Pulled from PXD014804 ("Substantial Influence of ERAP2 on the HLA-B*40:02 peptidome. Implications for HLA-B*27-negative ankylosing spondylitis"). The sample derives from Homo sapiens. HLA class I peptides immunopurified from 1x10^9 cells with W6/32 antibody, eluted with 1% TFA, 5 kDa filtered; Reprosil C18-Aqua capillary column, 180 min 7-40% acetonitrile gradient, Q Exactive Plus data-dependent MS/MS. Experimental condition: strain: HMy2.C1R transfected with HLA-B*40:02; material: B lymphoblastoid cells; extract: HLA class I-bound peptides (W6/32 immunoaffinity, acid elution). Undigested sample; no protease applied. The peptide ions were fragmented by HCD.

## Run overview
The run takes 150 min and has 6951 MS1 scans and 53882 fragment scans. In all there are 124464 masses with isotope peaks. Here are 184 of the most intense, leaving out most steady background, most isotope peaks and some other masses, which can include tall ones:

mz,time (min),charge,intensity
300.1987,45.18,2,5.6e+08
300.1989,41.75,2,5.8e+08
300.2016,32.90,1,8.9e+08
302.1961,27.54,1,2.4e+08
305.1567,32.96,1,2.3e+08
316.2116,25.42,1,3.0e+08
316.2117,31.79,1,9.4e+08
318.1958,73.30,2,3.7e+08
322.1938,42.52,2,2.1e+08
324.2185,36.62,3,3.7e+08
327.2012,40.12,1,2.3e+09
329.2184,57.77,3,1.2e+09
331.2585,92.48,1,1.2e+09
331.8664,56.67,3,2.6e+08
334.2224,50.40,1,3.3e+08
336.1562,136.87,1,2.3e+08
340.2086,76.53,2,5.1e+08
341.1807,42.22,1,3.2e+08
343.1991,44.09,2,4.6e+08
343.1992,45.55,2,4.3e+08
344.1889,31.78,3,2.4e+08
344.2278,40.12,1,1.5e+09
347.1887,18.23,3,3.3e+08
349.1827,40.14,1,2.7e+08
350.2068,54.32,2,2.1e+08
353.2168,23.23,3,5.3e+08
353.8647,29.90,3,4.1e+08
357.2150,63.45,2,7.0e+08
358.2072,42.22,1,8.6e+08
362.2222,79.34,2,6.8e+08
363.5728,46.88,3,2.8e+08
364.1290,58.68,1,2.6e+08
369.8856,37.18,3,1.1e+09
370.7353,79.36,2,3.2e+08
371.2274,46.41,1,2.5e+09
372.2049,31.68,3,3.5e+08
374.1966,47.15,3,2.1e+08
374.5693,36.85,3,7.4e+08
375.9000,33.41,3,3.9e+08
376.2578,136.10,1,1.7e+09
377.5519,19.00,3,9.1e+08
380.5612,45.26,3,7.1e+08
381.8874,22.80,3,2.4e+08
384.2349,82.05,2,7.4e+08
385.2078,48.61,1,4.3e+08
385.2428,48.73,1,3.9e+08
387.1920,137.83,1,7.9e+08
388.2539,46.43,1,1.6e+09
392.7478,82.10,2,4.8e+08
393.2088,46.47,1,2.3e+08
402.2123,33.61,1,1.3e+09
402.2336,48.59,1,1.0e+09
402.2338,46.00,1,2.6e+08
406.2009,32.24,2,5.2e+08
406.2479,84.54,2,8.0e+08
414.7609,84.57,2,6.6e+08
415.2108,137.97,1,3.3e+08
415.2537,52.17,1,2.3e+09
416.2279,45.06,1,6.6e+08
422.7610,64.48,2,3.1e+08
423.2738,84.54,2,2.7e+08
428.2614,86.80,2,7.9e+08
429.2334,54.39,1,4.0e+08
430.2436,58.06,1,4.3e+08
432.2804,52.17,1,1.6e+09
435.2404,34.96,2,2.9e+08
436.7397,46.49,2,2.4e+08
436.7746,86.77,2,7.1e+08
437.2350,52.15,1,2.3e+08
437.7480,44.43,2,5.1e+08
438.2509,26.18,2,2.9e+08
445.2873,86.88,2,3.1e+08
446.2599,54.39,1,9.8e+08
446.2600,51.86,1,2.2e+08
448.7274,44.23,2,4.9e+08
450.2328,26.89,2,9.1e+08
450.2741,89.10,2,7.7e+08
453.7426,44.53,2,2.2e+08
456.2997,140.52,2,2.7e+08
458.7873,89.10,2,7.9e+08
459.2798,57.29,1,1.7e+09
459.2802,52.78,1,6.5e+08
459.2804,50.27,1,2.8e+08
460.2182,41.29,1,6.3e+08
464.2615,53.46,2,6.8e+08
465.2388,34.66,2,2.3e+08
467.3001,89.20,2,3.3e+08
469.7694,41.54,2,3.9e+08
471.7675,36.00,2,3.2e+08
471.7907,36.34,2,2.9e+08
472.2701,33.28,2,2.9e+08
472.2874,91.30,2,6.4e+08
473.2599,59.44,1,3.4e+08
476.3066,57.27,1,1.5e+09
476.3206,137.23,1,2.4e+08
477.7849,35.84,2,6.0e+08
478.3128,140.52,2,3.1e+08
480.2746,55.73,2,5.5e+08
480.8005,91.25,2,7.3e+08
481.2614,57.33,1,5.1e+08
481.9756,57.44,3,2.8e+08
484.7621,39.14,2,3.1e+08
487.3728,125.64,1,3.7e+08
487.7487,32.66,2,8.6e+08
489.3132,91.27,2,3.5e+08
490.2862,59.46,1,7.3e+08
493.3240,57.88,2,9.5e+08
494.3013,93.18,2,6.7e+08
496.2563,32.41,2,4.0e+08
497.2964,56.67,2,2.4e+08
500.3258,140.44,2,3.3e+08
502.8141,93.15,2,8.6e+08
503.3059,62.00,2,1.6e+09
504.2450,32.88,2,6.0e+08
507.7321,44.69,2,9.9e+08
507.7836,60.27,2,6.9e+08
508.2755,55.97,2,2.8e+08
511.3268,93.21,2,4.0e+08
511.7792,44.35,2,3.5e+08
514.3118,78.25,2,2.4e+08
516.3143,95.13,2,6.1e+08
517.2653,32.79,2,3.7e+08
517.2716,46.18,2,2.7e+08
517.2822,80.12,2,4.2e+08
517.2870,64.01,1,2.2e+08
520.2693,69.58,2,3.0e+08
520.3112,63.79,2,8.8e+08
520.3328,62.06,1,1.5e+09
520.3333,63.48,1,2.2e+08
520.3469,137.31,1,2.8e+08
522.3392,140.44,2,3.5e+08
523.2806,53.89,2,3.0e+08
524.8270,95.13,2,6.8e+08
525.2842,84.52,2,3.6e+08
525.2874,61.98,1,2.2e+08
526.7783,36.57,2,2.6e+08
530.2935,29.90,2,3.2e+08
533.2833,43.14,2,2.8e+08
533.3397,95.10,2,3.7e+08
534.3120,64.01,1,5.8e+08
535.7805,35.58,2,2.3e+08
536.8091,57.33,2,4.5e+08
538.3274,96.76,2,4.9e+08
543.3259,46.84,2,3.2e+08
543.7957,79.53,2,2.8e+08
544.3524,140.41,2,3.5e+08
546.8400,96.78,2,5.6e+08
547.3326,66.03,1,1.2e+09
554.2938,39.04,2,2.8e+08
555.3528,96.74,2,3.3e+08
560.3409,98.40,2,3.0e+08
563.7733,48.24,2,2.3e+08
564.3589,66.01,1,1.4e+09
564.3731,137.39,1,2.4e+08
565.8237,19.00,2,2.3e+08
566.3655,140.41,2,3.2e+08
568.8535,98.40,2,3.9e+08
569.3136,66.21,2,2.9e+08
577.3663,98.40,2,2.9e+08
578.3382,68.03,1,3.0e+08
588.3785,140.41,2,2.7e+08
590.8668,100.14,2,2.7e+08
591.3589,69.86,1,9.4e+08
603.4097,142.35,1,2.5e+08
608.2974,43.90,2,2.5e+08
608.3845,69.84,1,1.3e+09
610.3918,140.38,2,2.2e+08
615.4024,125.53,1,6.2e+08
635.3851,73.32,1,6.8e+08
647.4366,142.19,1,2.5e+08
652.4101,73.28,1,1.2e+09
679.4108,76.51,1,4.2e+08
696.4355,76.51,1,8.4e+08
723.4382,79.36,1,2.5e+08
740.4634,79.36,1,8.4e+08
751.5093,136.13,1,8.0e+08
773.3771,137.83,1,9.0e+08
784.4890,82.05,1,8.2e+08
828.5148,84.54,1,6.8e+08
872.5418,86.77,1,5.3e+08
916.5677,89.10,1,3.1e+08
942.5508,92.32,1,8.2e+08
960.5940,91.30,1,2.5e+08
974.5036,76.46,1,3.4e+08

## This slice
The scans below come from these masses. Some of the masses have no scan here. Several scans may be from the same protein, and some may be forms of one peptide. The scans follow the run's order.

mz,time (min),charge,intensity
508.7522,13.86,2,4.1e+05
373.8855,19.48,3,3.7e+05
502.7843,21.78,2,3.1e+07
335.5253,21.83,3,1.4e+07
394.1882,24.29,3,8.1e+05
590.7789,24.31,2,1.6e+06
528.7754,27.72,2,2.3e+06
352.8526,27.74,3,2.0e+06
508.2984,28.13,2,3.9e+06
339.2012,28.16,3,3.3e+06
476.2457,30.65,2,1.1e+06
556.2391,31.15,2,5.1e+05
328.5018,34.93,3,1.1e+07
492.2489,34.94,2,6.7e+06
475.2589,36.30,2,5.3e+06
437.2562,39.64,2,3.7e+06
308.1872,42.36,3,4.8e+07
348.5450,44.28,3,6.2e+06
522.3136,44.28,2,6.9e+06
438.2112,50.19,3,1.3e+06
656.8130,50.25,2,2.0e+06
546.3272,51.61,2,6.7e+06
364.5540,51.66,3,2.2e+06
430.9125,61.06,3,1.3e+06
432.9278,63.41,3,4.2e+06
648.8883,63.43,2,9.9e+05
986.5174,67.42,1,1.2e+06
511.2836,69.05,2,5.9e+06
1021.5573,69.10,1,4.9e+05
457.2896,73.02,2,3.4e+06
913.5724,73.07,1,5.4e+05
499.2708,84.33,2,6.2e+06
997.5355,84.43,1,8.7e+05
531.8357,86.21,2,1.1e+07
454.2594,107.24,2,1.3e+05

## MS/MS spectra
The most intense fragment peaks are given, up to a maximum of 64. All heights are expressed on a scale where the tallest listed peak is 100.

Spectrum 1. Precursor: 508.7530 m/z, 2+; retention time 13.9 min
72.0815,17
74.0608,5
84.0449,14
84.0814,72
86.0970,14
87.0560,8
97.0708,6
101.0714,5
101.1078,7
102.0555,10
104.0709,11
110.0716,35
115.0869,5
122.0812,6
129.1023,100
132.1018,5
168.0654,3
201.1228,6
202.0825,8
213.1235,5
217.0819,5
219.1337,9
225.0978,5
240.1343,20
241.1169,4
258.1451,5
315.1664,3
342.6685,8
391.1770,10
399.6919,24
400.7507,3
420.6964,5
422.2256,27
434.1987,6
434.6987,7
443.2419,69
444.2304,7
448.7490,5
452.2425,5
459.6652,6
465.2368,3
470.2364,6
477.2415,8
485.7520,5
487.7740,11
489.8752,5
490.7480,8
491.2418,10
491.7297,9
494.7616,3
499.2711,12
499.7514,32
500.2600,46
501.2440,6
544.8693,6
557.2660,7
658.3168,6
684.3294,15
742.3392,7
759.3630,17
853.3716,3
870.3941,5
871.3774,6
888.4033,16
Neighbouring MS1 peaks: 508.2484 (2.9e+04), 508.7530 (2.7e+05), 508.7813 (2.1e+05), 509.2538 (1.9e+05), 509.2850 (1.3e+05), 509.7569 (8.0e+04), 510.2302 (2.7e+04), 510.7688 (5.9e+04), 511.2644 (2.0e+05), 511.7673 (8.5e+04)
Best match: KETTSHNSL
Estimated probability: 0.99
Source protein: MAP kinase-activated protein kinase 2 (MAPKAPK2, P49137)
Annotated peaks: [(132.1018, "y1+"), (219.1337, "y2+"), (470.2364, "y4+"), (557.2660, "y5+"), (658.3168, "y6+"), (759.3630, "y7+"), (888.4033, "y8+"), (258.1451, "b2+"), (684.3294, "b6+"), (342.6685, "b6++"), (399.6919, "b7++"), (201.1228, "y2-H2O+"), (315.1664, "y3-H2O+"), (742.3392, "y7-NH3+"), (870.3941, "y8-H2O+"), (871.3774, "y8-NH3+"), (240.1343, "b2-H2O+"), (241.1169, "b2-NH3+"), (391.1770, "b7-NH3++"), (434.1987, "b8-H2O++"), (434.6987, "b8-NH3++"), (101.1078, "a1+"), (499.7514, "precursor-H2O++"), (74.0608, "Imm-T"), (84.0449, "Imm-E-H2O"), (84.0814, "Imm-K-NH3"), (86.0970, "Imm-L/I"), (87.0560, "Imm-N"), (102.0555, "Imm-E"), (110.0716, "Imm-H")]

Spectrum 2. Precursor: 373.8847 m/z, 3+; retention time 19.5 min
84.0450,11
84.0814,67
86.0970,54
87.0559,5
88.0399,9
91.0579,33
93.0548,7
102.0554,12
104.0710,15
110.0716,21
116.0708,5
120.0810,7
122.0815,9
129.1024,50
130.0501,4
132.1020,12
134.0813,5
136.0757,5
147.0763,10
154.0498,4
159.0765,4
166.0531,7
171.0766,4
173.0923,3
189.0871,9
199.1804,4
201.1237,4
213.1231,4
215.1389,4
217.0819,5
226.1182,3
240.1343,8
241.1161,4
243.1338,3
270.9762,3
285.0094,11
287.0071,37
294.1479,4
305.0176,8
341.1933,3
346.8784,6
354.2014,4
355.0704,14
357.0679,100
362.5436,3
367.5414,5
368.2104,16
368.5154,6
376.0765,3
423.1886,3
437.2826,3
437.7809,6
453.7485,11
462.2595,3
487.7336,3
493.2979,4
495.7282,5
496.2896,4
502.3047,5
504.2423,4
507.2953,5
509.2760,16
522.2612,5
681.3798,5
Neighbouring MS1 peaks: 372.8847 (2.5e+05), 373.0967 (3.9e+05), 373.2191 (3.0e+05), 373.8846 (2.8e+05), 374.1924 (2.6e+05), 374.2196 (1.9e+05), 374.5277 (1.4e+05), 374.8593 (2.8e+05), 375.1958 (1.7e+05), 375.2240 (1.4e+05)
Best match: KEIVKVEKM(+15.99)
Estimated probability: 0.95
Source protein: von Willebrand factor A domain-containing protein 8 (VWA8, A3KMH1)
Annotated peaks: [(166.0531, "y1+"), (294.1479, "y2+"), (423.1886, "y3+"), (522.2612, "y4+"), (504.2423, "y4-H2O+"), (240.1343, "b2-H2O+"), (241.1161, "b2-NH3+"), (354.2014, "b3-NH3+"), (368.2104, "precursor-NH3+++"), (84.0450, "Imm-E-H2O"), (84.0814, "Imm-K-NH3"), (86.0970, "Imm-L/I"), (102.0554, "Imm-E")]

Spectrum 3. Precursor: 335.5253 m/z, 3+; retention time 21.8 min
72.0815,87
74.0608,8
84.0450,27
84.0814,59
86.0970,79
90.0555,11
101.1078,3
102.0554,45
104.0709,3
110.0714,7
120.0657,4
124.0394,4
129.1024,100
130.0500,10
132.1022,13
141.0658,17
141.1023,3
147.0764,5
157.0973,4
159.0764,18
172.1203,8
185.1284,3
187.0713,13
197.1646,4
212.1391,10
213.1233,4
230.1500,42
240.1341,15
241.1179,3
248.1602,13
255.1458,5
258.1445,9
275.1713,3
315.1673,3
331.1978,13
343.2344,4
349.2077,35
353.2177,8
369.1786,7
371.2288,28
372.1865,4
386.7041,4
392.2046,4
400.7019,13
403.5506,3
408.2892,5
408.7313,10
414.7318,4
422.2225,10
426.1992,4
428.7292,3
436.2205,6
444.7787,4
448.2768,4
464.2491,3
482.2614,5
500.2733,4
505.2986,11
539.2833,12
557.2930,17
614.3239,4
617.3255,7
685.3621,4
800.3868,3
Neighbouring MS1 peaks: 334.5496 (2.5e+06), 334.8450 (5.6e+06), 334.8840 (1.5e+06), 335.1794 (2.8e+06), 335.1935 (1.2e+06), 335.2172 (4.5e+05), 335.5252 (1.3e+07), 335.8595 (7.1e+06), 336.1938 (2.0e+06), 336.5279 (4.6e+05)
Best match: KEIEGVTKT
Estimated probability: 0.99
Source protein: Exocyst complex component 4 (EXOC4, Q96A65)
Annotated peaks: [(120.0657, "y1+"), (248.1602, "y2+"), (349.2077, "y3+"), (448.2768, "y4+"), (505.2986, "y5+"), (258.1445, "b2+"), (371.2288, "b3+"), (500.2733, "b4+"), (557.2930, "b5+"), (102.0554, "y1-H2O+"), (331.1978, "y3-H2O+"), (240.1341, "b2-H2O+"), (241.1179, "b2-NH3+"), (353.2177, "b3-H2O+"), (482.2614, "b4-H2O+"), (539.2833, "b5-H2O+"), (101.1078, "a1+"), (230.1500, "a2+"), (343.2344, "a3+"), (129.1024, "GV-CO internal"), (157.0973, "GV internal"), (159.0764, "EG-CO internal"), (187.0713, "EG internal"), (72.0815, "Imm-V"), (74.0608, "Imm-T"), (84.0450, "Imm-E-H2O"), (84.0814, "Imm-K-NH3"), (86.0970, "Imm-L/I")]

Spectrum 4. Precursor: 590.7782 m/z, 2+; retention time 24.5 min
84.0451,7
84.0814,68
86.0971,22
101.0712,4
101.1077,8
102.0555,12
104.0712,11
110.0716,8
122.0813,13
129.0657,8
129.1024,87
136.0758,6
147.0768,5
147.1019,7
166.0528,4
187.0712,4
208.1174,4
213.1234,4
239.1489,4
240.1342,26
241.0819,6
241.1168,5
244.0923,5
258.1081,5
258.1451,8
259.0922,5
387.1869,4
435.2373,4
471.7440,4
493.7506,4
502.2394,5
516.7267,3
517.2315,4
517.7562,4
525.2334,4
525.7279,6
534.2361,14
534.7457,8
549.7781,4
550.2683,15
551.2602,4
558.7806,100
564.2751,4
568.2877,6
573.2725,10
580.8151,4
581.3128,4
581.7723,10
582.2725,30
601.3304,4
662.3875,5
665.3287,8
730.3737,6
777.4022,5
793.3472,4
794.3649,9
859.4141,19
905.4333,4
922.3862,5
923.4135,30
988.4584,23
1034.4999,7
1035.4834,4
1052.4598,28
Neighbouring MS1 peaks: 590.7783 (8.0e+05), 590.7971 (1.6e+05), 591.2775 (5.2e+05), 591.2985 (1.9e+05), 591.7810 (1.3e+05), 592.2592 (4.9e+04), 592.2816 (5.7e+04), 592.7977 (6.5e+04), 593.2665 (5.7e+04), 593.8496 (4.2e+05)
Best match: KEEETERM(+15.99)L
Estimated probability: 0.99
Source protein: Exosome complex exonuclease RRP44 (DIS3, Q9Y2L1)
Annotated peaks: [(435.2373, "y3+"), (564.2751, "y4+"), (665.3287, "y5+"), (794.3649, "y6+"), (923.4135, "y7+"), (1052.4598, "y8+"), (258.1451, "b2+"), (387.1869, "b3+"), (525.2334, "b8++"), (601.3304, "y5-CH4SO+"), (730.3737, "y6-CH4SO+"), (859.4141, "y7-CH4SO+"), (988.4584, "y8-CH4SO+"), (240.1342, "b2-H2O+"), (241.1168, "b2-NH3+"), (516.7267, "b8-NH3++"), (101.1077, "a1+"), (558.7806, "precursor-CH4SO++"), (581.7723, "precursor-H2O++"), (582.2725, "precursor-NH3++"), (534.2361, "TERM(+15.99) internal"), (84.0451, "Imm-E-H2O"), (84.0814, "Imm-K-NH3"), (86.0971, "Imm-L/I"), (102.0555, "Imm-E"), (517.2315, "b8-NH3++ M+1")]

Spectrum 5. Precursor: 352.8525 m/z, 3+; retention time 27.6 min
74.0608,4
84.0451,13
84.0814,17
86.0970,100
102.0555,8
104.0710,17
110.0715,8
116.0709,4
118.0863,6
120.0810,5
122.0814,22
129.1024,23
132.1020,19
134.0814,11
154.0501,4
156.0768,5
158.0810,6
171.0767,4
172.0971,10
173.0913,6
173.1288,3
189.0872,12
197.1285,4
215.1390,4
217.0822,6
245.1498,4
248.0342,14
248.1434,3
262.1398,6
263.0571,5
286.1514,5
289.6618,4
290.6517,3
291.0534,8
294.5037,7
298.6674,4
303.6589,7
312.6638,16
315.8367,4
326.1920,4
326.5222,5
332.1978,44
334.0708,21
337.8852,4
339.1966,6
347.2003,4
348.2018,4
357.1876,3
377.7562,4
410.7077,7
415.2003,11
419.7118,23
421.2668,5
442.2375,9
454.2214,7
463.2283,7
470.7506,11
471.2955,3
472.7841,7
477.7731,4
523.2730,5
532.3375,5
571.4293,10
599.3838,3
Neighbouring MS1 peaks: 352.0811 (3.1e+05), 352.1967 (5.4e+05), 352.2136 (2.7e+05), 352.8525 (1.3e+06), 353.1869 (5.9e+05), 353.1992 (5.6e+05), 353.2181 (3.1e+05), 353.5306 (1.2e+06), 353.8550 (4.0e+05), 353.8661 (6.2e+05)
Best match: RQTHTVDSL
Estimated probability: 0.90
Source protein: E3 ubiquitin-protein ligase UHRF1 (UHRF1, Q96T88)
Annotated peaks: [(132.1020, "y1+"), (523.2730, "b4+"), (262.1398, "b4++"), (312.6638, "b5++"), (419.7118, "b7++"), (463.2283, "b8++"), (134.0814, "b2-H2O++"), (303.6589, "b5-H2O++"), (410.7077, "b7-H2O++"), (454.2214, "b8-H2O++"), (74.0608, "Imm-T"), (84.0451, "Imm-Q-NH3"), (86.0970, "Imm-L/I"), (110.0715, "Imm-H")]

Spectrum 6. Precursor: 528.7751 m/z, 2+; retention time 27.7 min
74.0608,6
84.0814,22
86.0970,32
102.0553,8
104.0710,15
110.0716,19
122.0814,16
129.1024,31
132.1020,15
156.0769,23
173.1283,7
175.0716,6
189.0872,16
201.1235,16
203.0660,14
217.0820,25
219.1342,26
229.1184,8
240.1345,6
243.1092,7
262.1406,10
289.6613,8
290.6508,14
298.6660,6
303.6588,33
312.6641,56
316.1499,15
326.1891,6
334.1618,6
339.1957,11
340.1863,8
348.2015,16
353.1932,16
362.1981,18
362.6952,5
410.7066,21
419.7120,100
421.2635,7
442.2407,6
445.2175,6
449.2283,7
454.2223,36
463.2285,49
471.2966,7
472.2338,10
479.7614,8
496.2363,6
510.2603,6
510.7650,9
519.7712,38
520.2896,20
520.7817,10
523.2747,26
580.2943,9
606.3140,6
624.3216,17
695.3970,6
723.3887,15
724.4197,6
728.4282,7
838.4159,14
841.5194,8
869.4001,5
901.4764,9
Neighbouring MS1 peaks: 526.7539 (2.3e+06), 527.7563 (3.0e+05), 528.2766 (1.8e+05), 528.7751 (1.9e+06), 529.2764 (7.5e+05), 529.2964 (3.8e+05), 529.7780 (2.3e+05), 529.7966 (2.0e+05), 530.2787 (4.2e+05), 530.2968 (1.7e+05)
Same neutral mass as scan 5, in a different charge state and at about the same time. Shared peaks include that scan's b4+, b4++, b5++, b7++, b8++ and y1+.
Best match: RQTHTVDSL
Estimated probability: 0.98
Source protein: E3 ubiquitin-protein ligase UHRF1 (UHRF1, Q96T88)
Annotated peaks: [(132.1020, "y1+"), (219.1342, "y2+"), (334.1618, "y3+"), (523.2747, "b4+"), (262.1406, "b4++"), (624.3216, "b5+"), (312.6641, "b5++"), (723.3887, "b6+"), (362.1981, "b6++"), (838.4159, "b7+"), (419.7120, "b7++"), (463.2285, "b8++"), (201.1235, "y2-H2O+"), (316.1499, "y3-H2O+"), (606.3140, "b5-H2O+"), (303.6588, "b5-H2O++"), (353.1932, "b6-H2O++"), (410.7066, "b7-H2O++"), (454.2223, "b8-H2O++"), (695.3970, "a6+"), (519.7712, "precursor-H2O++"), (175.0716, "DS-CO internal"), (203.0660, "DS internal"), (74.0608, "Imm-T"), (86.0970, "Imm-L/I"), (110.0716, "Imm-H")]

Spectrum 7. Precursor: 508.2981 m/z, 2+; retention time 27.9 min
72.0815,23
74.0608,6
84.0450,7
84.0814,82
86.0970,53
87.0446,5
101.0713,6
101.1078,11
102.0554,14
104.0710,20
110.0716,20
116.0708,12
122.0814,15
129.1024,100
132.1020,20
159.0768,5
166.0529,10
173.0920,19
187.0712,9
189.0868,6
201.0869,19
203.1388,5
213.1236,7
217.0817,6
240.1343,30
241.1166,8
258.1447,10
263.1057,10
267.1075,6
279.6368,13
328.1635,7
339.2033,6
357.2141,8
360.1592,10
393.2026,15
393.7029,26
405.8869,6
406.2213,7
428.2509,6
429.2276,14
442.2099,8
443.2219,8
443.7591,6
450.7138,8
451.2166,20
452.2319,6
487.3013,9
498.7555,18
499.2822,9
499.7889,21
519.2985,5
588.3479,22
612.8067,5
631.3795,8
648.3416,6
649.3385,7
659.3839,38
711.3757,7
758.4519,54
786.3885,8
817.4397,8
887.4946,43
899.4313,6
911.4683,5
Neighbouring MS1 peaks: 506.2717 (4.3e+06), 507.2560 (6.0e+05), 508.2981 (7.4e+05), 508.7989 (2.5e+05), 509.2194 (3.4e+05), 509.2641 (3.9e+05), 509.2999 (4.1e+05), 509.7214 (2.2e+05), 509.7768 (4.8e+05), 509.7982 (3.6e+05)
Best match: KEVATAIRGA
Estimated probability: 0.98
Source protein: Small ribosomal subunit protein uS5 (RPS2, P15880)
Annotated peaks: [(487.3013, "y5+"), (588.3479, "y6+"), (659.3839, "y7+"), (758.4519, "y8+"), (887.4946, "y9+"), (258.1447, "b2+"), (357.2141, "b3+"), (428.2509, "b4+"), (240.1343, "b2-H2O+"), (241.1166, "b2-NH3+"), (339.2033, "b3-H2O+"), (101.1078, "a1+"), (499.7889, "precursor-NH3++"), (72.0815, "Imm-V"), (74.0608, "Imm-T"), (84.0450, "Imm-E-H2O"), (84.0814, "Imm-K-NH3"), (86.0970, "Imm-L/I"), (102.0554, "Imm-E")]

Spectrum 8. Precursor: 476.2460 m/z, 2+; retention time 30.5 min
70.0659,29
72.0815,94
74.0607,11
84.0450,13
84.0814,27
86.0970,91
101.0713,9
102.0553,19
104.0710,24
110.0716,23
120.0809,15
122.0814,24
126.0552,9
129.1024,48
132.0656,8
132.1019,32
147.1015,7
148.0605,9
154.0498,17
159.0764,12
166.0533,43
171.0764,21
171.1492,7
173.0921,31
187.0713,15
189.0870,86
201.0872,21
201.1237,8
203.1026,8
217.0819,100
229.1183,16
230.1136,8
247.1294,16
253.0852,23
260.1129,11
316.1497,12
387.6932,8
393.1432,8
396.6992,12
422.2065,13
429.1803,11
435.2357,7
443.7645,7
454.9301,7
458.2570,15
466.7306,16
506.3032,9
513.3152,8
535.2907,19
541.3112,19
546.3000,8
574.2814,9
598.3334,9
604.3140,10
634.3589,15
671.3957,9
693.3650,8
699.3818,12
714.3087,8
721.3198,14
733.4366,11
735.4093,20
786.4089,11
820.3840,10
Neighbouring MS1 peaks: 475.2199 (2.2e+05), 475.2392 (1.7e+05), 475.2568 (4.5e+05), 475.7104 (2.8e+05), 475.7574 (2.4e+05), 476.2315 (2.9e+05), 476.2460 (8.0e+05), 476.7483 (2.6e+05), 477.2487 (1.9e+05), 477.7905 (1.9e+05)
Best match: SETQKM(+15.99)VL
Estimated probability: 0.99
Source protein: Erbin (ERBIN, Q96RT1)
Annotated peaks: [(132.1019, "y1+"), (506.3032, "y4+"), (634.3589, "y5+"), (735.4093, "y6+"), (217.0819, "b2+"), (574.2814, "b5+"), (721.3198, "b6+"), (820.3840, "b7+"), (189.0870, "a2+"), (72.0815, "Imm-V"), (74.0607, "Imm-T"), (84.0450, "Imm-E-H2O"), (84.0814, "Imm-K-NH3"), (86.0970, "Imm-L/I"), (101.0713, "Imm-Q"), (102.0553, "Imm-E")]
Probable co-eluting peptide: RDLGVGTSM(+15.99) (2+), giving y1+ 166.0533, y2+ 253.0852, b5+ 541.3112, b6+ 598.3334, b7+ 699.3818, b8+ 786.4089

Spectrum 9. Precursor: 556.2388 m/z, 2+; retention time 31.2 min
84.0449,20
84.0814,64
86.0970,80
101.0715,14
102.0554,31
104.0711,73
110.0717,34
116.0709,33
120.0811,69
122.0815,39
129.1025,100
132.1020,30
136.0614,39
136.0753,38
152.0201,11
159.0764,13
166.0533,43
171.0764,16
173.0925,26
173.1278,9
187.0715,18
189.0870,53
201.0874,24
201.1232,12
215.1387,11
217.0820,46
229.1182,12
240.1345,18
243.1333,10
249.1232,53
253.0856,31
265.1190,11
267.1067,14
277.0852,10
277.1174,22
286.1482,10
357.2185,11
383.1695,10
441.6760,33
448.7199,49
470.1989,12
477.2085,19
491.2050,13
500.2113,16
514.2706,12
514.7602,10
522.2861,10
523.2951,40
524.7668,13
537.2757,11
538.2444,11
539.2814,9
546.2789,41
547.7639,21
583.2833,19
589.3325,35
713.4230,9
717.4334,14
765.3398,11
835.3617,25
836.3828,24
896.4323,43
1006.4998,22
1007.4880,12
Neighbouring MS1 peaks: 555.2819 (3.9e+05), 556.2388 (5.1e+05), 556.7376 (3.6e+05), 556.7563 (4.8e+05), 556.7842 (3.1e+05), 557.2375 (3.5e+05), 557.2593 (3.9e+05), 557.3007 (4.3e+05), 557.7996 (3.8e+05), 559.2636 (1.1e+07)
Best match: FESSSHAISM(+15.99)
Estimated probability: 0.90
Source protein: Exocyst complex component 4 (EXOC4, Q96A65)
Annotated peaks: [(166.0533, "y1+"), (253.0856, "y2+"), (835.3617, "y8+"), (277.1174, "b2+"), (189.0870, "y2-CH4SO+"), (249.1232, "a2+"), (383.1695, "SSHA internal"), (84.0449, "Imm-E-H2O"), (86.0970, "Imm-L/I"), (102.0554, "Imm-E"), (110.0717, "Imm-H"), (120.0811, "Imm-F")]

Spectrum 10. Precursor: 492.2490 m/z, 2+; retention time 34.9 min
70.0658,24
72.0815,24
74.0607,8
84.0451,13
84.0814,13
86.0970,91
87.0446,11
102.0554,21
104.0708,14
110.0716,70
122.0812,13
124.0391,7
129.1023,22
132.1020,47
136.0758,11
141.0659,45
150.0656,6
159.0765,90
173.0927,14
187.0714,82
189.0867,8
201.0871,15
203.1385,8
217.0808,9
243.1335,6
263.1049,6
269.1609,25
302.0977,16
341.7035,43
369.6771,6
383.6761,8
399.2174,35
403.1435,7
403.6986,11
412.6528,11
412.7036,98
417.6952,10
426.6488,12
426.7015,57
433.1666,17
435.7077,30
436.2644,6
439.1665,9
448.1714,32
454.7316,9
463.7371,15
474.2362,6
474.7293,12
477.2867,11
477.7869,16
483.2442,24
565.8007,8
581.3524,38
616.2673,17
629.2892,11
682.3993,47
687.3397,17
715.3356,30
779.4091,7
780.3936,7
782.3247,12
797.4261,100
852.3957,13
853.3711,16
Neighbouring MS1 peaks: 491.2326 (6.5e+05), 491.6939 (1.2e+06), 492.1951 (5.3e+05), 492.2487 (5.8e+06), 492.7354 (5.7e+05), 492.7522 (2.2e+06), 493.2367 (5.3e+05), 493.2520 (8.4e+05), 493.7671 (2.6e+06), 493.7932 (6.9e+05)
Best match: GEDTGRVHL
Estimated probability: 0.99
Source protein: SH3 domain-containing protein 19 (SH3D19, Q5HYK7)
Annotated peaks: [(132.1020, "y1+"), (269.1609, "y2+"), (581.3524, "y5+"), (682.3993, "y6+"), (341.7035, "y6++"), (797.4261, "y7+"), (399.2174, "y7++"), (463.7371, "y8++"), (187.0714, "b2+"), (302.0977, "b3+"), (403.1435, "b4+"), (616.2673, "b6+"), (715.3356, "b7+"), (852.3957, "b8+"), (426.7015, "b8++"), (779.4091, "y7-H2O+"), (780.3936, "y7-NH3+"), (454.7316, "y8-H2O++"), (417.6952, "b8-H2O++"), (159.0765, "a2+"), (687.3397, "a7+"), (483.2442, "precursor-H2O++"), (189.0867, "DT-CO internal"), (217.0808, "DT internal"), (72.0815, "Imm-V"), (74.0607, "Imm-T"), (84.0451, "Imm-E-H2O"), (86.0970, "Imm-L/I"), (102.0554, "Imm-E"), (110.0716, "Imm-H")]

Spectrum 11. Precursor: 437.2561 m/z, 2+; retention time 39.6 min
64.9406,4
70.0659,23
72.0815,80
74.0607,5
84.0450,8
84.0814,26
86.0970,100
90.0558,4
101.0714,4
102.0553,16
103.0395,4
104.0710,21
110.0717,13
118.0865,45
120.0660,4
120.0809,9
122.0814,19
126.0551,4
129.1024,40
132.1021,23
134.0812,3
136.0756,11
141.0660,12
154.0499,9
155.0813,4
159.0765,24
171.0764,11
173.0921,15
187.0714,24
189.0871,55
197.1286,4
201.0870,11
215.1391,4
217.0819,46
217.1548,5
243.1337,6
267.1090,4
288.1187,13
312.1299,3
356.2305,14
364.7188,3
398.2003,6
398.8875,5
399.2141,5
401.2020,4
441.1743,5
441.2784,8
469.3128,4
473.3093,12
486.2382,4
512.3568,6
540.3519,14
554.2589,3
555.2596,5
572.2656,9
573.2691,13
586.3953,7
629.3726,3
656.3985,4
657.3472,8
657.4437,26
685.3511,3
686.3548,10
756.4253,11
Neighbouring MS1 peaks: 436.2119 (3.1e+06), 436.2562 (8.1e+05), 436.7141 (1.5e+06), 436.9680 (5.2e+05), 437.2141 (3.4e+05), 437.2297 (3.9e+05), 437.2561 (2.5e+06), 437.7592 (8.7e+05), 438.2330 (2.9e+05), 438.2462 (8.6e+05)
Best match: SEAIKGAVV
Estimated probability: 0.99
Source protein: Stress-70 protein, mitochondrial (HSPA9, P38646)
Annotated peaks: [(118.0865, "y1+"), (217.1548, "y2+"), (473.3093, "y5+"), (586.3953, "y6+"), (217.0819, "b2+"), (288.1187, "b3+"), (401.2020, "b4+"), (756.4253, "b8+"), (189.0871, "a2+"), (173.0921, "EA-CO internal"), (201.0870, "EA internal"), (356.2305, "KGAV internal"), (72.0815, "Imm-V"), (84.0450, "Imm-E-H2O"), (84.0814, "Imm-K-NH3"), (86.0970, "Imm-L/I"), (102.0553, "Imm-E")]

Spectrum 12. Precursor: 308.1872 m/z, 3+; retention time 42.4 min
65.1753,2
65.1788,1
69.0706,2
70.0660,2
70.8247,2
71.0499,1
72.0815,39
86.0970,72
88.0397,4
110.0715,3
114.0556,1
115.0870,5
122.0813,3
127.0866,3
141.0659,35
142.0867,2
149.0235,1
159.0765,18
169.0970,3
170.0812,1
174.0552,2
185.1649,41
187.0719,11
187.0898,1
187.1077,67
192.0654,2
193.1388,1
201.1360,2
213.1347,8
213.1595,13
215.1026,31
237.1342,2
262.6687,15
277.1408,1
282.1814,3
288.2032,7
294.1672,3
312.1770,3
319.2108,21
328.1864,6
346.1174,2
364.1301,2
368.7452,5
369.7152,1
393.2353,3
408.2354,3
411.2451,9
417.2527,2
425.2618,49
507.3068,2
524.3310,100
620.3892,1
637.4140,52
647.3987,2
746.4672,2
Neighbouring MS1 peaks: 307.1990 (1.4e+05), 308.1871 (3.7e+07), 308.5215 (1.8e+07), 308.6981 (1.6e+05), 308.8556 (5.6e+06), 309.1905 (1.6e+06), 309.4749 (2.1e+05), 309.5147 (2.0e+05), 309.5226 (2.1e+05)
Best match: ADVIVHRL
Estimated probability: 0.75
Alternative assignments: ADVLVHRL (0.25)
The sequence fits with Ile and with Leu.
Source protein: Exosome complex exonuclease RRP44 (DIS3, Q9Y2L1) (or a close relative)
Annotated peaks for the first candidate: [(288.2032, "y2+"), (425.2618, "y3+"), (213.1347, "y3++"), (524.3310, "y4+"), (262.6687, "y4++"), (637.4140, "y5+"), (319.2108, "y5++"), (368.7452, "y6++"), (187.0719, "b2+"), (408.2354, "y3-NH3+"), (507.3068, "y4-NH3+"), (620.3892, "y5-NH3+"), (417.2527, "y7-H2O++"), (159.0765, "a2+"), (185.1649, "VI-CO internal"), (187.1077, "DV-CO internal"), (213.1595, "VI internal"), (215.1026, "DV internal"), (237.1342, "VH internal"), (294.1672, "HR internal"), (328.1864, "DVI internal"), (393.2353, "VHR internal"), (72.0815, "Imm-V"), (86.0970, "Imm-L/I"), (88.0397, "Imm-D"), (110.0715, "Imm-H")]

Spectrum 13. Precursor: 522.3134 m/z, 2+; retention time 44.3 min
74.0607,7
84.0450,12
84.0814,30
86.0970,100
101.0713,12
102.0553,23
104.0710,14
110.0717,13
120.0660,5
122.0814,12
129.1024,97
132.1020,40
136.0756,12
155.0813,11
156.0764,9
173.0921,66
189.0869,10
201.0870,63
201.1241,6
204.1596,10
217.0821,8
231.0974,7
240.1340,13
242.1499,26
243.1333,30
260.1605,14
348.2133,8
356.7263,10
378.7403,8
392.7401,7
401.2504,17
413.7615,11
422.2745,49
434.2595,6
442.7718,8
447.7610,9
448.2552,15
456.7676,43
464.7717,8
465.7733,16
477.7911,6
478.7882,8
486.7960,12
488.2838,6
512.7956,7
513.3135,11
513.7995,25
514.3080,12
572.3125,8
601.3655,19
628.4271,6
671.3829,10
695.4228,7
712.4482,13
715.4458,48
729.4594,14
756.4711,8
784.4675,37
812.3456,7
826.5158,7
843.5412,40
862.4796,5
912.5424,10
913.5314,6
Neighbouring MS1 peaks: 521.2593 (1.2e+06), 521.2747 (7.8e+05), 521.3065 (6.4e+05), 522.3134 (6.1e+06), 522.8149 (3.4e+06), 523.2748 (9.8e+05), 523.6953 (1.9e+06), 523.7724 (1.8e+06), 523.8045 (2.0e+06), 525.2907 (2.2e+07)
Best match: AEKSRVLQL
Estimated probability: 0.99
Source protein: CAP-Gly domain-containing linker protein 2 (CLIP2, Q9UDT6)
Annotated peaks: [(132.1020, "y1+"), (260.1605, "y2+"), (715.4458, "y6+"), (843.5412, "y7+"), (422.2745, "y7++"), (486.7960, "y8++"), (201.0870, "b2+"), (572.3125, "b5+"), (671.3829, "b6+"), (784.4675, "b7+"), (392.7401, "b7++"), (456.7676, "b8++"), (242.1499, "y2-H2O+"), (243.1333, "y2-NH3+"), (826.5158, "y7-NH3+"), (413.7615, "y7-NH3++"), (477.7911, "y8-H2O++"), (447.7610, "b8-H2O++"), (448.2552, "b8-NH3++"), (173.0921, "a2+"), (756.4711, "a7+"), (513.3135, "precursor-H2O++"), (513.7995, "precursor-NH3++"), (84.0450, "Imm-E-H2O"), (84.0814, "Imm-K-NH3"), (86.0970, "Imm-L/I"), (101.0713, "Imm-Q"), (102.0553, "Imm-E")]

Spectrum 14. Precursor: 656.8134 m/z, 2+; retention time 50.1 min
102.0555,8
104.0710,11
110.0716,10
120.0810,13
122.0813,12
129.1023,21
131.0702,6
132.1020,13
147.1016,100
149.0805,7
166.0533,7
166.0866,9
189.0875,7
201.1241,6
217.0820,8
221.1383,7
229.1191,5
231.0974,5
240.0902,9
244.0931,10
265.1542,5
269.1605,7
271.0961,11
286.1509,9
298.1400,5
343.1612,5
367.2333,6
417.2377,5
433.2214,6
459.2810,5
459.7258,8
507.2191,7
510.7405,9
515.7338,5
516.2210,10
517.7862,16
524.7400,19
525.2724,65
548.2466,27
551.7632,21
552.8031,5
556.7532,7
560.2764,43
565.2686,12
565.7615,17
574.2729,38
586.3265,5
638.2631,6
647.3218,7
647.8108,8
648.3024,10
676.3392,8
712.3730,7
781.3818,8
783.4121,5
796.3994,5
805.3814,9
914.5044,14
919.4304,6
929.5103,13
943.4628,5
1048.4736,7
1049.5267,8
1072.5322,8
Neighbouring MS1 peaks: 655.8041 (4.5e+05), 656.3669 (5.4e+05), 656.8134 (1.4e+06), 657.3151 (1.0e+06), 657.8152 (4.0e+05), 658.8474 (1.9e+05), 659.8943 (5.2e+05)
Best match: REFDKENEVF
Estimated probability: 0.99
Source protein: Zinc finger CCCH domain-containing protein 18 (ZC3H18, Q86VM9)
Annotated peaks: [(166.0866, "y1+"), (265.1542, "y2+"), (286.1509, "b2+"), (433.2214, "b3+"), (548.2466, "b4+"), (676.3392, "b5+"), (805.3814, "b6+"), (919.4304, "b7+"), (1048.4736, "b8+"), (524.7400, "b8++"), (574.2729, "b9++"), (515.7338, "b8-H2O++"), (516.2210, "b8-NH3++"), (565.2686, "b9-H2O++"), (565.7615, "b9-NH3++"), (647.8108, "precursor-H2O++"), (648.3024, "precursor-NH3++"), (343.1612, "NEV internal"), (102.0555, "Imm-E"), (120.0810, "Imm-F")]

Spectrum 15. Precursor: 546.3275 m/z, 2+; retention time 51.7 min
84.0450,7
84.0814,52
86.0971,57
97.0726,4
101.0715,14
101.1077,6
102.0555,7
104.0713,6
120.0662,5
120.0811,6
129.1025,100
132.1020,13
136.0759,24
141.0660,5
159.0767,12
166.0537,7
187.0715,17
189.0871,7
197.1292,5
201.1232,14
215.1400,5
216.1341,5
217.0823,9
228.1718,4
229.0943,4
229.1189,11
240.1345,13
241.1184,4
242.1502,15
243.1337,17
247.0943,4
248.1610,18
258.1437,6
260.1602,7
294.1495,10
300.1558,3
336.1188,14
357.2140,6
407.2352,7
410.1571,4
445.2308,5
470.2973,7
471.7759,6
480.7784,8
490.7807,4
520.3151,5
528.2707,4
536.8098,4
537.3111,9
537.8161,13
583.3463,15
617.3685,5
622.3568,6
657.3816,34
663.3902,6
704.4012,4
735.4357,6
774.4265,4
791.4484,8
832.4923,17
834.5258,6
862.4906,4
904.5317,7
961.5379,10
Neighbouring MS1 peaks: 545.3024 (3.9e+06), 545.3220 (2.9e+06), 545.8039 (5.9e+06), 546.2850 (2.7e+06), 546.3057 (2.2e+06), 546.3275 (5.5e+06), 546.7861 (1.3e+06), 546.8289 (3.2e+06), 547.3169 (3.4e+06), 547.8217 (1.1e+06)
Best match: KEVIFSKQL
Estimated probability: 0.99
Source protein: Myb/SANT-like DNA-binding domain-containing protein 4 (MSANTD4, Q8NCY6)
Annotated peaks: [(132.1020, "y1+"), (260.1602, "y2+"), (622.3568, "y5+"), (735.4357, "y6+"), (258.1437, "b2+"), (357.2140, "b3+"), (470.2973, "b4+"), (617.3685, "b5+"), (704.4012, "b6+"), (832.4923, "b7+"), (480.7784, "b8++"), (242.1502, "y2-H2O+"), (243.1337, "y2-NH3+"), (240.1345, "b2-H2O+"), (241.1184, "b2-NH3+"), (471.7759, "b8-H2O++"), (101.1077, "a1+"), (537.8161, "precursor-NH3++"), (84.0450, "Imm-E-H2O"), (84.0814, "Imm-K-NH3"), (86.0971, "Imm-L/I"), (101.0715, "Imm-Q"), (102.0555, "Imm-E"), (120.0811, "Imm-F")]

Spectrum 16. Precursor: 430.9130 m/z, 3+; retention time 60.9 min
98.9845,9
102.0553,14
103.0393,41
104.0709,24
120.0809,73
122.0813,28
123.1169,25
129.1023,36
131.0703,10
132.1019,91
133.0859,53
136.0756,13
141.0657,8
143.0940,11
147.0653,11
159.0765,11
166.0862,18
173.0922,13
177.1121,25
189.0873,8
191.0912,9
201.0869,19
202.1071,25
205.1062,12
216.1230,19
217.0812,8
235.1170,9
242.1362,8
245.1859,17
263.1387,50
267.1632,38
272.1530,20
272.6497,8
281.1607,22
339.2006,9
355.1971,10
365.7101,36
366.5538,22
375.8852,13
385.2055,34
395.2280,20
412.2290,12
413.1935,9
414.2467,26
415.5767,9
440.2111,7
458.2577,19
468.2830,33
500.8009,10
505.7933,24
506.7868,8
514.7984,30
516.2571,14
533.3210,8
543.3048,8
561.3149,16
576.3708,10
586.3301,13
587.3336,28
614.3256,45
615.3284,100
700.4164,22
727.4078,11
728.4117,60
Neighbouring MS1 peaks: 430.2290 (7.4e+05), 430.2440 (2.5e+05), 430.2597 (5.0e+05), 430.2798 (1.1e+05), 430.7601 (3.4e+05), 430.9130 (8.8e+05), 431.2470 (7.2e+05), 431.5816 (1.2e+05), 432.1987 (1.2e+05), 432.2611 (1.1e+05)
Best match: REKFPEKIPF
Estimated probability: 0.99
Source protein: Serine/threonine-protein kinase mTOR (MTOR, P42345)
Annotated peaks: [(166.0862, "y1+"), (263.1387, "y2+"), (365.7101, "y6++"), (414.2467, "b3+"), (561.3149, "b4+"), (281.1607, "b4++"), (458.2577, "b7++"), (514.7984, "b8++"), (543.3048, "b4-H2O+"), (272.1530, "b4-H2O++"), (272.6497, "b4-NH3++"), (385.2055, "b6-H2O++"), (505.7933, "b8-H2O++"), (533.3210, "a4+"), (355.1971, "PEK internal"), (468.2830, "PEKI internal"), (102.0553, "Imm-E"), (120.0809, "Imm-F")]

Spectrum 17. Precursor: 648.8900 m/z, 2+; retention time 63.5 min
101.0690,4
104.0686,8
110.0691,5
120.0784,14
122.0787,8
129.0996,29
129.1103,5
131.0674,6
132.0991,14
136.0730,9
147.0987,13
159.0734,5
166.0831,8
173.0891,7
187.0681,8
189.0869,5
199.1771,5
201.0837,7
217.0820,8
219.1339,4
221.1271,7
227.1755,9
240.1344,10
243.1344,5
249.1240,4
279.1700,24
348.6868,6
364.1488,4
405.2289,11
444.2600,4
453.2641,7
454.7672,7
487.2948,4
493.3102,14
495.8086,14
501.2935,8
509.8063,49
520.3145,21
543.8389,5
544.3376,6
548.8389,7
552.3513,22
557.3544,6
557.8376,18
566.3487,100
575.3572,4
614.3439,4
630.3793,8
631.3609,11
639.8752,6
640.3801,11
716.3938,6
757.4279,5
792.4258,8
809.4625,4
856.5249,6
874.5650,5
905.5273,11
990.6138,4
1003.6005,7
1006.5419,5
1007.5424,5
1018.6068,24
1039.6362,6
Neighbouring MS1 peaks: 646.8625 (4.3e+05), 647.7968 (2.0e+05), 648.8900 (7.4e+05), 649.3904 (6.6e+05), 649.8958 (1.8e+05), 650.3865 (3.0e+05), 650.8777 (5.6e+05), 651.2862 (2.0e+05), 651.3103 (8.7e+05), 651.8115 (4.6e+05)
Best match: KEYRSKLILF
Estimated probability: 0.98
Source protein: Large ribosomal subunit protein eL13 (RPL13, P26373)
Annotated peaks: [(166.0831, "y1+"), (279.1700, "y2+"), (1039.6362, "y8+"), (520.3145, "y8++"), (792.4258, "b6+"), (905.5273, "b7+"), (453.2641, "b7++"), (1018.6068, "b8+"), (509.8063, "b8++"), (566.3487, "b9++"), (240.1344, "b2-H2O+"), (444.2600, "b7-H2O++"), (501.2935, "b8-NH3++"), (557.8376, "b9-NH3++"), (990.6138, "a8+"), (639.8752, "precursor-H2O++"), (640.3801, "precursor-NH3++"), (227.1755, "LI internal"), (120.0784, "Imm-F"), (136.0730, "Imm-Y")]

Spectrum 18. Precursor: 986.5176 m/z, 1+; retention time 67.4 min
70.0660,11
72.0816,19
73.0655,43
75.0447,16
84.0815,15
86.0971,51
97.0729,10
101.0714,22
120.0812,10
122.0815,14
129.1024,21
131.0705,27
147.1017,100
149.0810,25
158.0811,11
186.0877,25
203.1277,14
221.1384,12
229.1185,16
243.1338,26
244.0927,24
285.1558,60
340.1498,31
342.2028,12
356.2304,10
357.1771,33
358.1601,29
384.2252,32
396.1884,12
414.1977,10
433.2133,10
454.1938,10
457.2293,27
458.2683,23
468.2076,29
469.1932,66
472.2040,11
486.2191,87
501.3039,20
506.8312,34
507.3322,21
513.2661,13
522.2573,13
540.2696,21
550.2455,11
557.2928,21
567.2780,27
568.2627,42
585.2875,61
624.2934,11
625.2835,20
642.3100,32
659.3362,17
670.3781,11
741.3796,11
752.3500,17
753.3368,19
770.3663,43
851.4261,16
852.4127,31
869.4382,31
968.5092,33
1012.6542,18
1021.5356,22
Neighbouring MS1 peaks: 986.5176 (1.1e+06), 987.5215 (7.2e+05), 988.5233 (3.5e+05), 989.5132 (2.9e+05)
Best match: QDLEVGQVV
Estimated probability: 0.99
Source protein: E3 ubiquitin-protein ligase UHRF1 (UHRF1, Q96T88)
Annotated peaks: [(501.3039, "y5+"), (244.0927, "b2+"), (357.1771, "b3+"), (486.2191, "b4+"), (585.2875, "b5+"), (642.3100, "b6+"), (770.3663, "b7+"), (869.4382, "b8+"), (384.2252, "y4-H2O+"), (468.2076, "b4-H2O+"), (469.1932, "b4-NH3+"), (567.2780, "b5-H2O+"), (568.2627, "b5-NH3+"), (624.2934, "b6-H2O+"), (625.2835, "b6-NH3+"), (752.3500, "b7-H2O+"), (753.3368, "b7-NH3+"), (851.4261, "b8-H2O+"), (852.4127, "b8-NH3+"), (101.0714, "a1+"), (557.2928, "a5+"), (968.5092, "precursor-H2O+"), (186.0877, "GQ internal"), (229.1185, "DL internal"), (243.1338, "LE internal"), (285.1558, "VGQ internal"), (340.1498, "DLE-H2O internal"), (342.2028, "LEV internal"), (358.1601, "DLE internal"), (414.1977, "EVGQ internal"), (457.2293, "DLEV internal"), (72.0816, "Imm-V"), (86.0971, "Imm-L/I")]

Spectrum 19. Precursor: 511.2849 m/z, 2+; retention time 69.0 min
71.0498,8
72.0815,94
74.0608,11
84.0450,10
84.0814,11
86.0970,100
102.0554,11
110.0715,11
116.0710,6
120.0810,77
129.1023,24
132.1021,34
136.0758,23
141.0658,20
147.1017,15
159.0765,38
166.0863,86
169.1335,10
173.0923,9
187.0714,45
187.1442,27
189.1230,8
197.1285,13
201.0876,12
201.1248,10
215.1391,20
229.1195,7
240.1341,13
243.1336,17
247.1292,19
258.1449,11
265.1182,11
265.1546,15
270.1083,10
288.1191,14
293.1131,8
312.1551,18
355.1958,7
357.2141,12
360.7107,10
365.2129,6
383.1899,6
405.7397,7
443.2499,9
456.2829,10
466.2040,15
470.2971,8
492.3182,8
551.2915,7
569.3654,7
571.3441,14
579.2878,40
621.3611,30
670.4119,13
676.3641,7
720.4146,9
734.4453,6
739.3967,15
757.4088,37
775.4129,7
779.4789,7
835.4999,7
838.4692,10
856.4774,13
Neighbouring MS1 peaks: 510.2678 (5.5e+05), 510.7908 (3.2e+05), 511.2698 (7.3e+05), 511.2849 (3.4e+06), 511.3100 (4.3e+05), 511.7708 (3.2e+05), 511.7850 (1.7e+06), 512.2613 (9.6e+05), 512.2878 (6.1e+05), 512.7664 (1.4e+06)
Best match: GETIEKVVF
Estimated probability: 0.90
Source protein: Ganglioside-induced differentiation-associated protein 2 (GDAP2, Q9NXN4)
Annotated peaks: [(166.0863, "y1+"), (265.1546, "y2+"), (492.3182, "y4+"), (621.3611, "y5+"), (734.4453, "y6+"), (835.4999, "y7+"), (187.0714, "b2+"), (288.1191, "b3+"), (757.4088, "b7+"), (856.4774, "b8+"), (270.1083, "b3-H2O+"), (383.1899, "b4-H2O+"), (739.3967, "b7-H2O+"), (838.4692, "b8-H2O+"), (159.0765, "a2+"), (187.1442, "TI-CO internal"), (197.1285, "TI-H2O internal"), (215.1391, "TI internal"), (240.1341, "EK-H2O internal"), (243.1336, "IE internal"), (258.1449, "EK internal"), (357.2141, "EKV internal"), (456.2829, "EKVV internal"), (470.2971, "IEKV internal"), (72.0815, "Imm-V"), (74.0608, "Imm-T"), (84.0450, "Imm-E-H2O"), (84.0814, "Imm-K-NH3"), (86.0970, "Imm-L/I"), (102.0554, "Imm-E"), (120.0810, "Imm-F")]

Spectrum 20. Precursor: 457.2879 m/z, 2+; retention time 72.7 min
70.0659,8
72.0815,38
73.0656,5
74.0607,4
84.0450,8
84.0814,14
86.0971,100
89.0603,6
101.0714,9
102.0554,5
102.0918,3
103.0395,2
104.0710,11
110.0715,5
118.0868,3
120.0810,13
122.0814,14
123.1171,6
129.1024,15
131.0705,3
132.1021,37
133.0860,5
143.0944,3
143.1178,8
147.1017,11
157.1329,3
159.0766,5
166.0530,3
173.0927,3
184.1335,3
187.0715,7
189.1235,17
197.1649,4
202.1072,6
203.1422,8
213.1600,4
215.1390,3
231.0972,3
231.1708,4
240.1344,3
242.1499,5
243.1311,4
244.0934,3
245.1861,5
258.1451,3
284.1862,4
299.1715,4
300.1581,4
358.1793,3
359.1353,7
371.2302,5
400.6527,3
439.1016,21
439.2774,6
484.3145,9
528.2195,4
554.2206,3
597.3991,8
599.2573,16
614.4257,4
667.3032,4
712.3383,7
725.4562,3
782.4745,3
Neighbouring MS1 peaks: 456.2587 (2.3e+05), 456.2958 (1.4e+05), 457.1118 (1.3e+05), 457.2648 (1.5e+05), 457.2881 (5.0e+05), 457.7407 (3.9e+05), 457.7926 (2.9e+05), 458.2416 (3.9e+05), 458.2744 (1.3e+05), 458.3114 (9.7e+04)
Best match: KEIILQGL
Estimated probability: 0.99
Source protein: Exosome complex exonuclease RRP44 (DIS3, Q9Y2L1)
Annotated peaks: [(132.1021, "y1+"), (189.1235, "y2+"), (258.1451, "b2+"), (371.2302, "b3+"), (484.3145, "b4+"), (597.3991, "b5+"), (725.4562, "b6+"), (782.4745, "b7+"), (299.1715, "y3-H2O+"), (300.1581, "y3-NH3+"), (240.1344, "b2-H2O+"), (84.0450, "Imm-E-H2O"), (84.0814, "Imm-K-NH3"), (86.0971, "Imm-L/I"), (101.0714, "Imm-Q"), (102.0554, "Imm-E")]

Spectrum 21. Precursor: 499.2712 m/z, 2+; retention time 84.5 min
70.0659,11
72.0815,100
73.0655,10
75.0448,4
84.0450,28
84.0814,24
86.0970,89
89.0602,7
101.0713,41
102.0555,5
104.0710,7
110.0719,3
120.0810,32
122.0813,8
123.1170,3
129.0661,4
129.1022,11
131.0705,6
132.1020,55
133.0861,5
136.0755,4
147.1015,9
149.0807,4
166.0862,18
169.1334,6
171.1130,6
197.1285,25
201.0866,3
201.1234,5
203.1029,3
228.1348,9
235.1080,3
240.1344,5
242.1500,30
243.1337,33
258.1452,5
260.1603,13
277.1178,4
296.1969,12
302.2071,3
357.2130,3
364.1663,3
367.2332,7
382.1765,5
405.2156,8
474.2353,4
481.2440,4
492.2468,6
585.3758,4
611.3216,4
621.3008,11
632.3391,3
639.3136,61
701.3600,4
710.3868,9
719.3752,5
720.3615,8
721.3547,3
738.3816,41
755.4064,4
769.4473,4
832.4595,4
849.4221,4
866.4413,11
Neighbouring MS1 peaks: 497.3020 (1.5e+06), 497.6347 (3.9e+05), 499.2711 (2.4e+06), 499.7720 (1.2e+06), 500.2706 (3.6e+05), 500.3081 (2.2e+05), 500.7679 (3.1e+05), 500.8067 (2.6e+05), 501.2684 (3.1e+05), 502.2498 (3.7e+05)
Best match: KEFSFVQL
Estimated probability: 0.99
Source protein: Argininosuccinate lyase (ASL, P04424)
Annotated peaks: [(132.1020, "y1+"), (260.1603, "y2+"), (258.1452, "b2+"), (405.2156, "b3+"), (492.2468, "b4+"), (639.3136, "b5+"), (738.3816, "b6+"), (866.4413, "b7+"), (242.1500, "y2-H2O+"), (243.1337, "y2-NH3+"), (240.1344, "b2-H2O+"), (474.2353, "b4-H2O+"), (621.3008, "b5-H2O+"), (721.3547, "b6-NH3+"), (849.4221, "b7-NH3+"), (611.3216, "a5+"), (710.3868, "a6+"), (228.1348, "VQ internal"), (235.1080, "FS internal"), (277.1178, "EF internal"), (364.1663, "FSF-H2O internal"), (382.1765, "FSF internal"), (481.2440, "FSFV internal"), (72.0815, "Imm-V"), (84.0450, "Imm-E-H2O"), (84.0814, "Imm-K-NH3"), (86.0970, "Imm-L/I"), (101.0713, "Imm-Q"), (102.0555, "Imm-E"), (120.0810, "Imm-F")]

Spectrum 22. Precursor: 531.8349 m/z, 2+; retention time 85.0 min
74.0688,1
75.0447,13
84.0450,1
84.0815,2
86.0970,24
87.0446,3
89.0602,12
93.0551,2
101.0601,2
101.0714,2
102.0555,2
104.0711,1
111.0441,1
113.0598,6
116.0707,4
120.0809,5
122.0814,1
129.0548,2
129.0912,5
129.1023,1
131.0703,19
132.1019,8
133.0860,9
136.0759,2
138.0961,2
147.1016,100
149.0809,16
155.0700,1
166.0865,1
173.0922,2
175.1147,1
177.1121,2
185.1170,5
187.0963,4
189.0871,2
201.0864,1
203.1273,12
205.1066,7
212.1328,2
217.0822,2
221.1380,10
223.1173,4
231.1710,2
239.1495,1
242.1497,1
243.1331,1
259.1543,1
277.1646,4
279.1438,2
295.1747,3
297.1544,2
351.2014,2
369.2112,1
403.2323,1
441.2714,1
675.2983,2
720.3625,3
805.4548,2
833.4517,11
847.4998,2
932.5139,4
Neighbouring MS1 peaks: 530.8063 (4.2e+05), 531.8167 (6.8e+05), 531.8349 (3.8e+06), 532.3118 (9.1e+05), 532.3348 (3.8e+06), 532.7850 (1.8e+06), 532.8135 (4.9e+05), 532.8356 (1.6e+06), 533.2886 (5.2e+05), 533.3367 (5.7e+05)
Best match: no confident match

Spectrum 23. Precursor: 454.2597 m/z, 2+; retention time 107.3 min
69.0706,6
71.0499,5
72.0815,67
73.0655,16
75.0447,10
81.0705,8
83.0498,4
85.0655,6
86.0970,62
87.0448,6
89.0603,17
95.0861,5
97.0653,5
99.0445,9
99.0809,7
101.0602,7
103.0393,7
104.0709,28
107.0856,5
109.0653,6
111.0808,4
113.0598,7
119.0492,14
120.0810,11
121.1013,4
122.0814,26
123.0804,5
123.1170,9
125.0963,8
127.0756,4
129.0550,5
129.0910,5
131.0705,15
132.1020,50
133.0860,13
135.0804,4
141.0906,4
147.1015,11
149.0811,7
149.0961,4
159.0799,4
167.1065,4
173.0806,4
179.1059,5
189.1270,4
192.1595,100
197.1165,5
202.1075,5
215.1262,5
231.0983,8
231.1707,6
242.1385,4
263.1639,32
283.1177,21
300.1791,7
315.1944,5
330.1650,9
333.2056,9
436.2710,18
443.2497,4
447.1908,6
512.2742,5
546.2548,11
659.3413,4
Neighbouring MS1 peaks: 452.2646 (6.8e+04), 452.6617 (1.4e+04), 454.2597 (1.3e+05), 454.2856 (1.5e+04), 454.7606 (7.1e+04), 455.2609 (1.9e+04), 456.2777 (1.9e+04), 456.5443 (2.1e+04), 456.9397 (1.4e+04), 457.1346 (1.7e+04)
Best match: TEVLSFVL
Estimated probability: 0.95
Source protein: Ras association domain-containing protein 5 (RASSF5, Q8WWW0)
Annotated peaks: [(132.1020, "y1+"), (231.1707, "y2+"), (231.0983, "b2+"), (330.1650, "b3+"), (443.2497, "b4+"), (512.2742, "b5-H2O+"), (659.3413, "b6-H2O+"), (72.0815, "Imm-V"), (86.0970, "Imm-L/I"), (120.0810, "Imm-F")]

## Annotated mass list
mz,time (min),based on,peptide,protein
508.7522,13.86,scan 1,KETTSHNSL,MAPKAPK2
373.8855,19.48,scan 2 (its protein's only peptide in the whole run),KEIVKVEKM(+15.99),VWA8 (rests on one peptide)
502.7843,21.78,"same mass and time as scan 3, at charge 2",KEIEGVTKT,EXOC4
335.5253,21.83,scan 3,KEIEGVTKT,EXOC4
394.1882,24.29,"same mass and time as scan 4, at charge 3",KEEETERM(+15.99)L,DIS3
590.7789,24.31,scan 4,KEEETERM(+15.99)L,DIS3
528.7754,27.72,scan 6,RQTHTVDSL,UHRF1
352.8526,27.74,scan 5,RQTHTVDSL,UHRF1
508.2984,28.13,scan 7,KEVATAIRGA,RPS2
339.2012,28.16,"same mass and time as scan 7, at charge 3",KEVATAIRGA,RPS2
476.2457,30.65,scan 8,SETQKM(+15.99)VL,ERBIN
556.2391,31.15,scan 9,FESSSHAISM(+15.99),EXOC4
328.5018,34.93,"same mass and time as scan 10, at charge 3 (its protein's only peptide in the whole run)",GEDTGRVHL,SH3D19 (rests on one peptide)
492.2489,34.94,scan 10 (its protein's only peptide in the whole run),GEDTGRVHL,SH3D19 (rests on one peptide)
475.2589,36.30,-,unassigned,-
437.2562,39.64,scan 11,SEAIKGAVV,HSPA9
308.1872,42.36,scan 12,ADVIVHRL (I or L uncertain),DIS3 (or a close relative)
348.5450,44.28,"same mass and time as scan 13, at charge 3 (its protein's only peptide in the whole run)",AEKSRVLQL,CLIP2 (rests on one peptide)
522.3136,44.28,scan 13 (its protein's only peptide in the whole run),AEKSRVLQL,CLIP2 (rests on one peptide)
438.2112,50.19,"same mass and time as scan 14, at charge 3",REFDKENEVF,ZC3H18
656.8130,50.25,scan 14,REFDKENEVF,ZC3H18
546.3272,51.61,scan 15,KEVIFSKQL,MSANTD4
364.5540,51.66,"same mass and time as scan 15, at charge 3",KEVIFSKQL,MSANTD4
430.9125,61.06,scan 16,REKFPEKIPF,MTOR
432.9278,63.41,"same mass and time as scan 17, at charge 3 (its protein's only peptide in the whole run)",KEYRSKLILF,RPL13 (rests on one peptide)
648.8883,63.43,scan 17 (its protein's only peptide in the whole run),KEYRSKLILF,RPL13 (rests on one peptide)
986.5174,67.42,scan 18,QDLEVGQVV,UHRF1
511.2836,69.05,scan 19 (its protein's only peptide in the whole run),GETIEKVVF,GDAP2 (rests on one peptide)
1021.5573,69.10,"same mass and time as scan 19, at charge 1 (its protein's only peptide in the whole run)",GETIEKVVF,GDAP2 (rests on one peptide)
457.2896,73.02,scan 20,KEIILQGL,DIS3
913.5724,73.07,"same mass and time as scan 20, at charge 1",KEIILQGL,DIS3
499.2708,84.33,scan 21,KEFSFVQL,ASL
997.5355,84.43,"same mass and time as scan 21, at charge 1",KEFSFVQL,ASL
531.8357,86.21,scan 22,unassigned,-
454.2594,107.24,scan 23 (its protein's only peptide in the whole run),TEVLSFVL,RASSF5 (rests on one peptide)

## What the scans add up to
- Scans 3 and 9: 2 peptides of Exocyst complex component 4 (EXOC4, Q96A65). These scans cover residues 444-453 and 546-554 of its 974 residues.
- Scans 4, 12 and 20: 3 peptides of Exosome complex exonuclease RRP44 (DIS3, Q9Y2L1). These scans cover residues 273-280, 322-330 and 783-790 of its 958 residues. 1 of the peptides could also come from a close relative.
- Scans 5, 6 and 18: 2 peptides of E3 ubiquitin-protein ligase UHRF1 (UHRF1, Q96T88). These scans cover residues 11-19 and 215-223 of its 793 residues.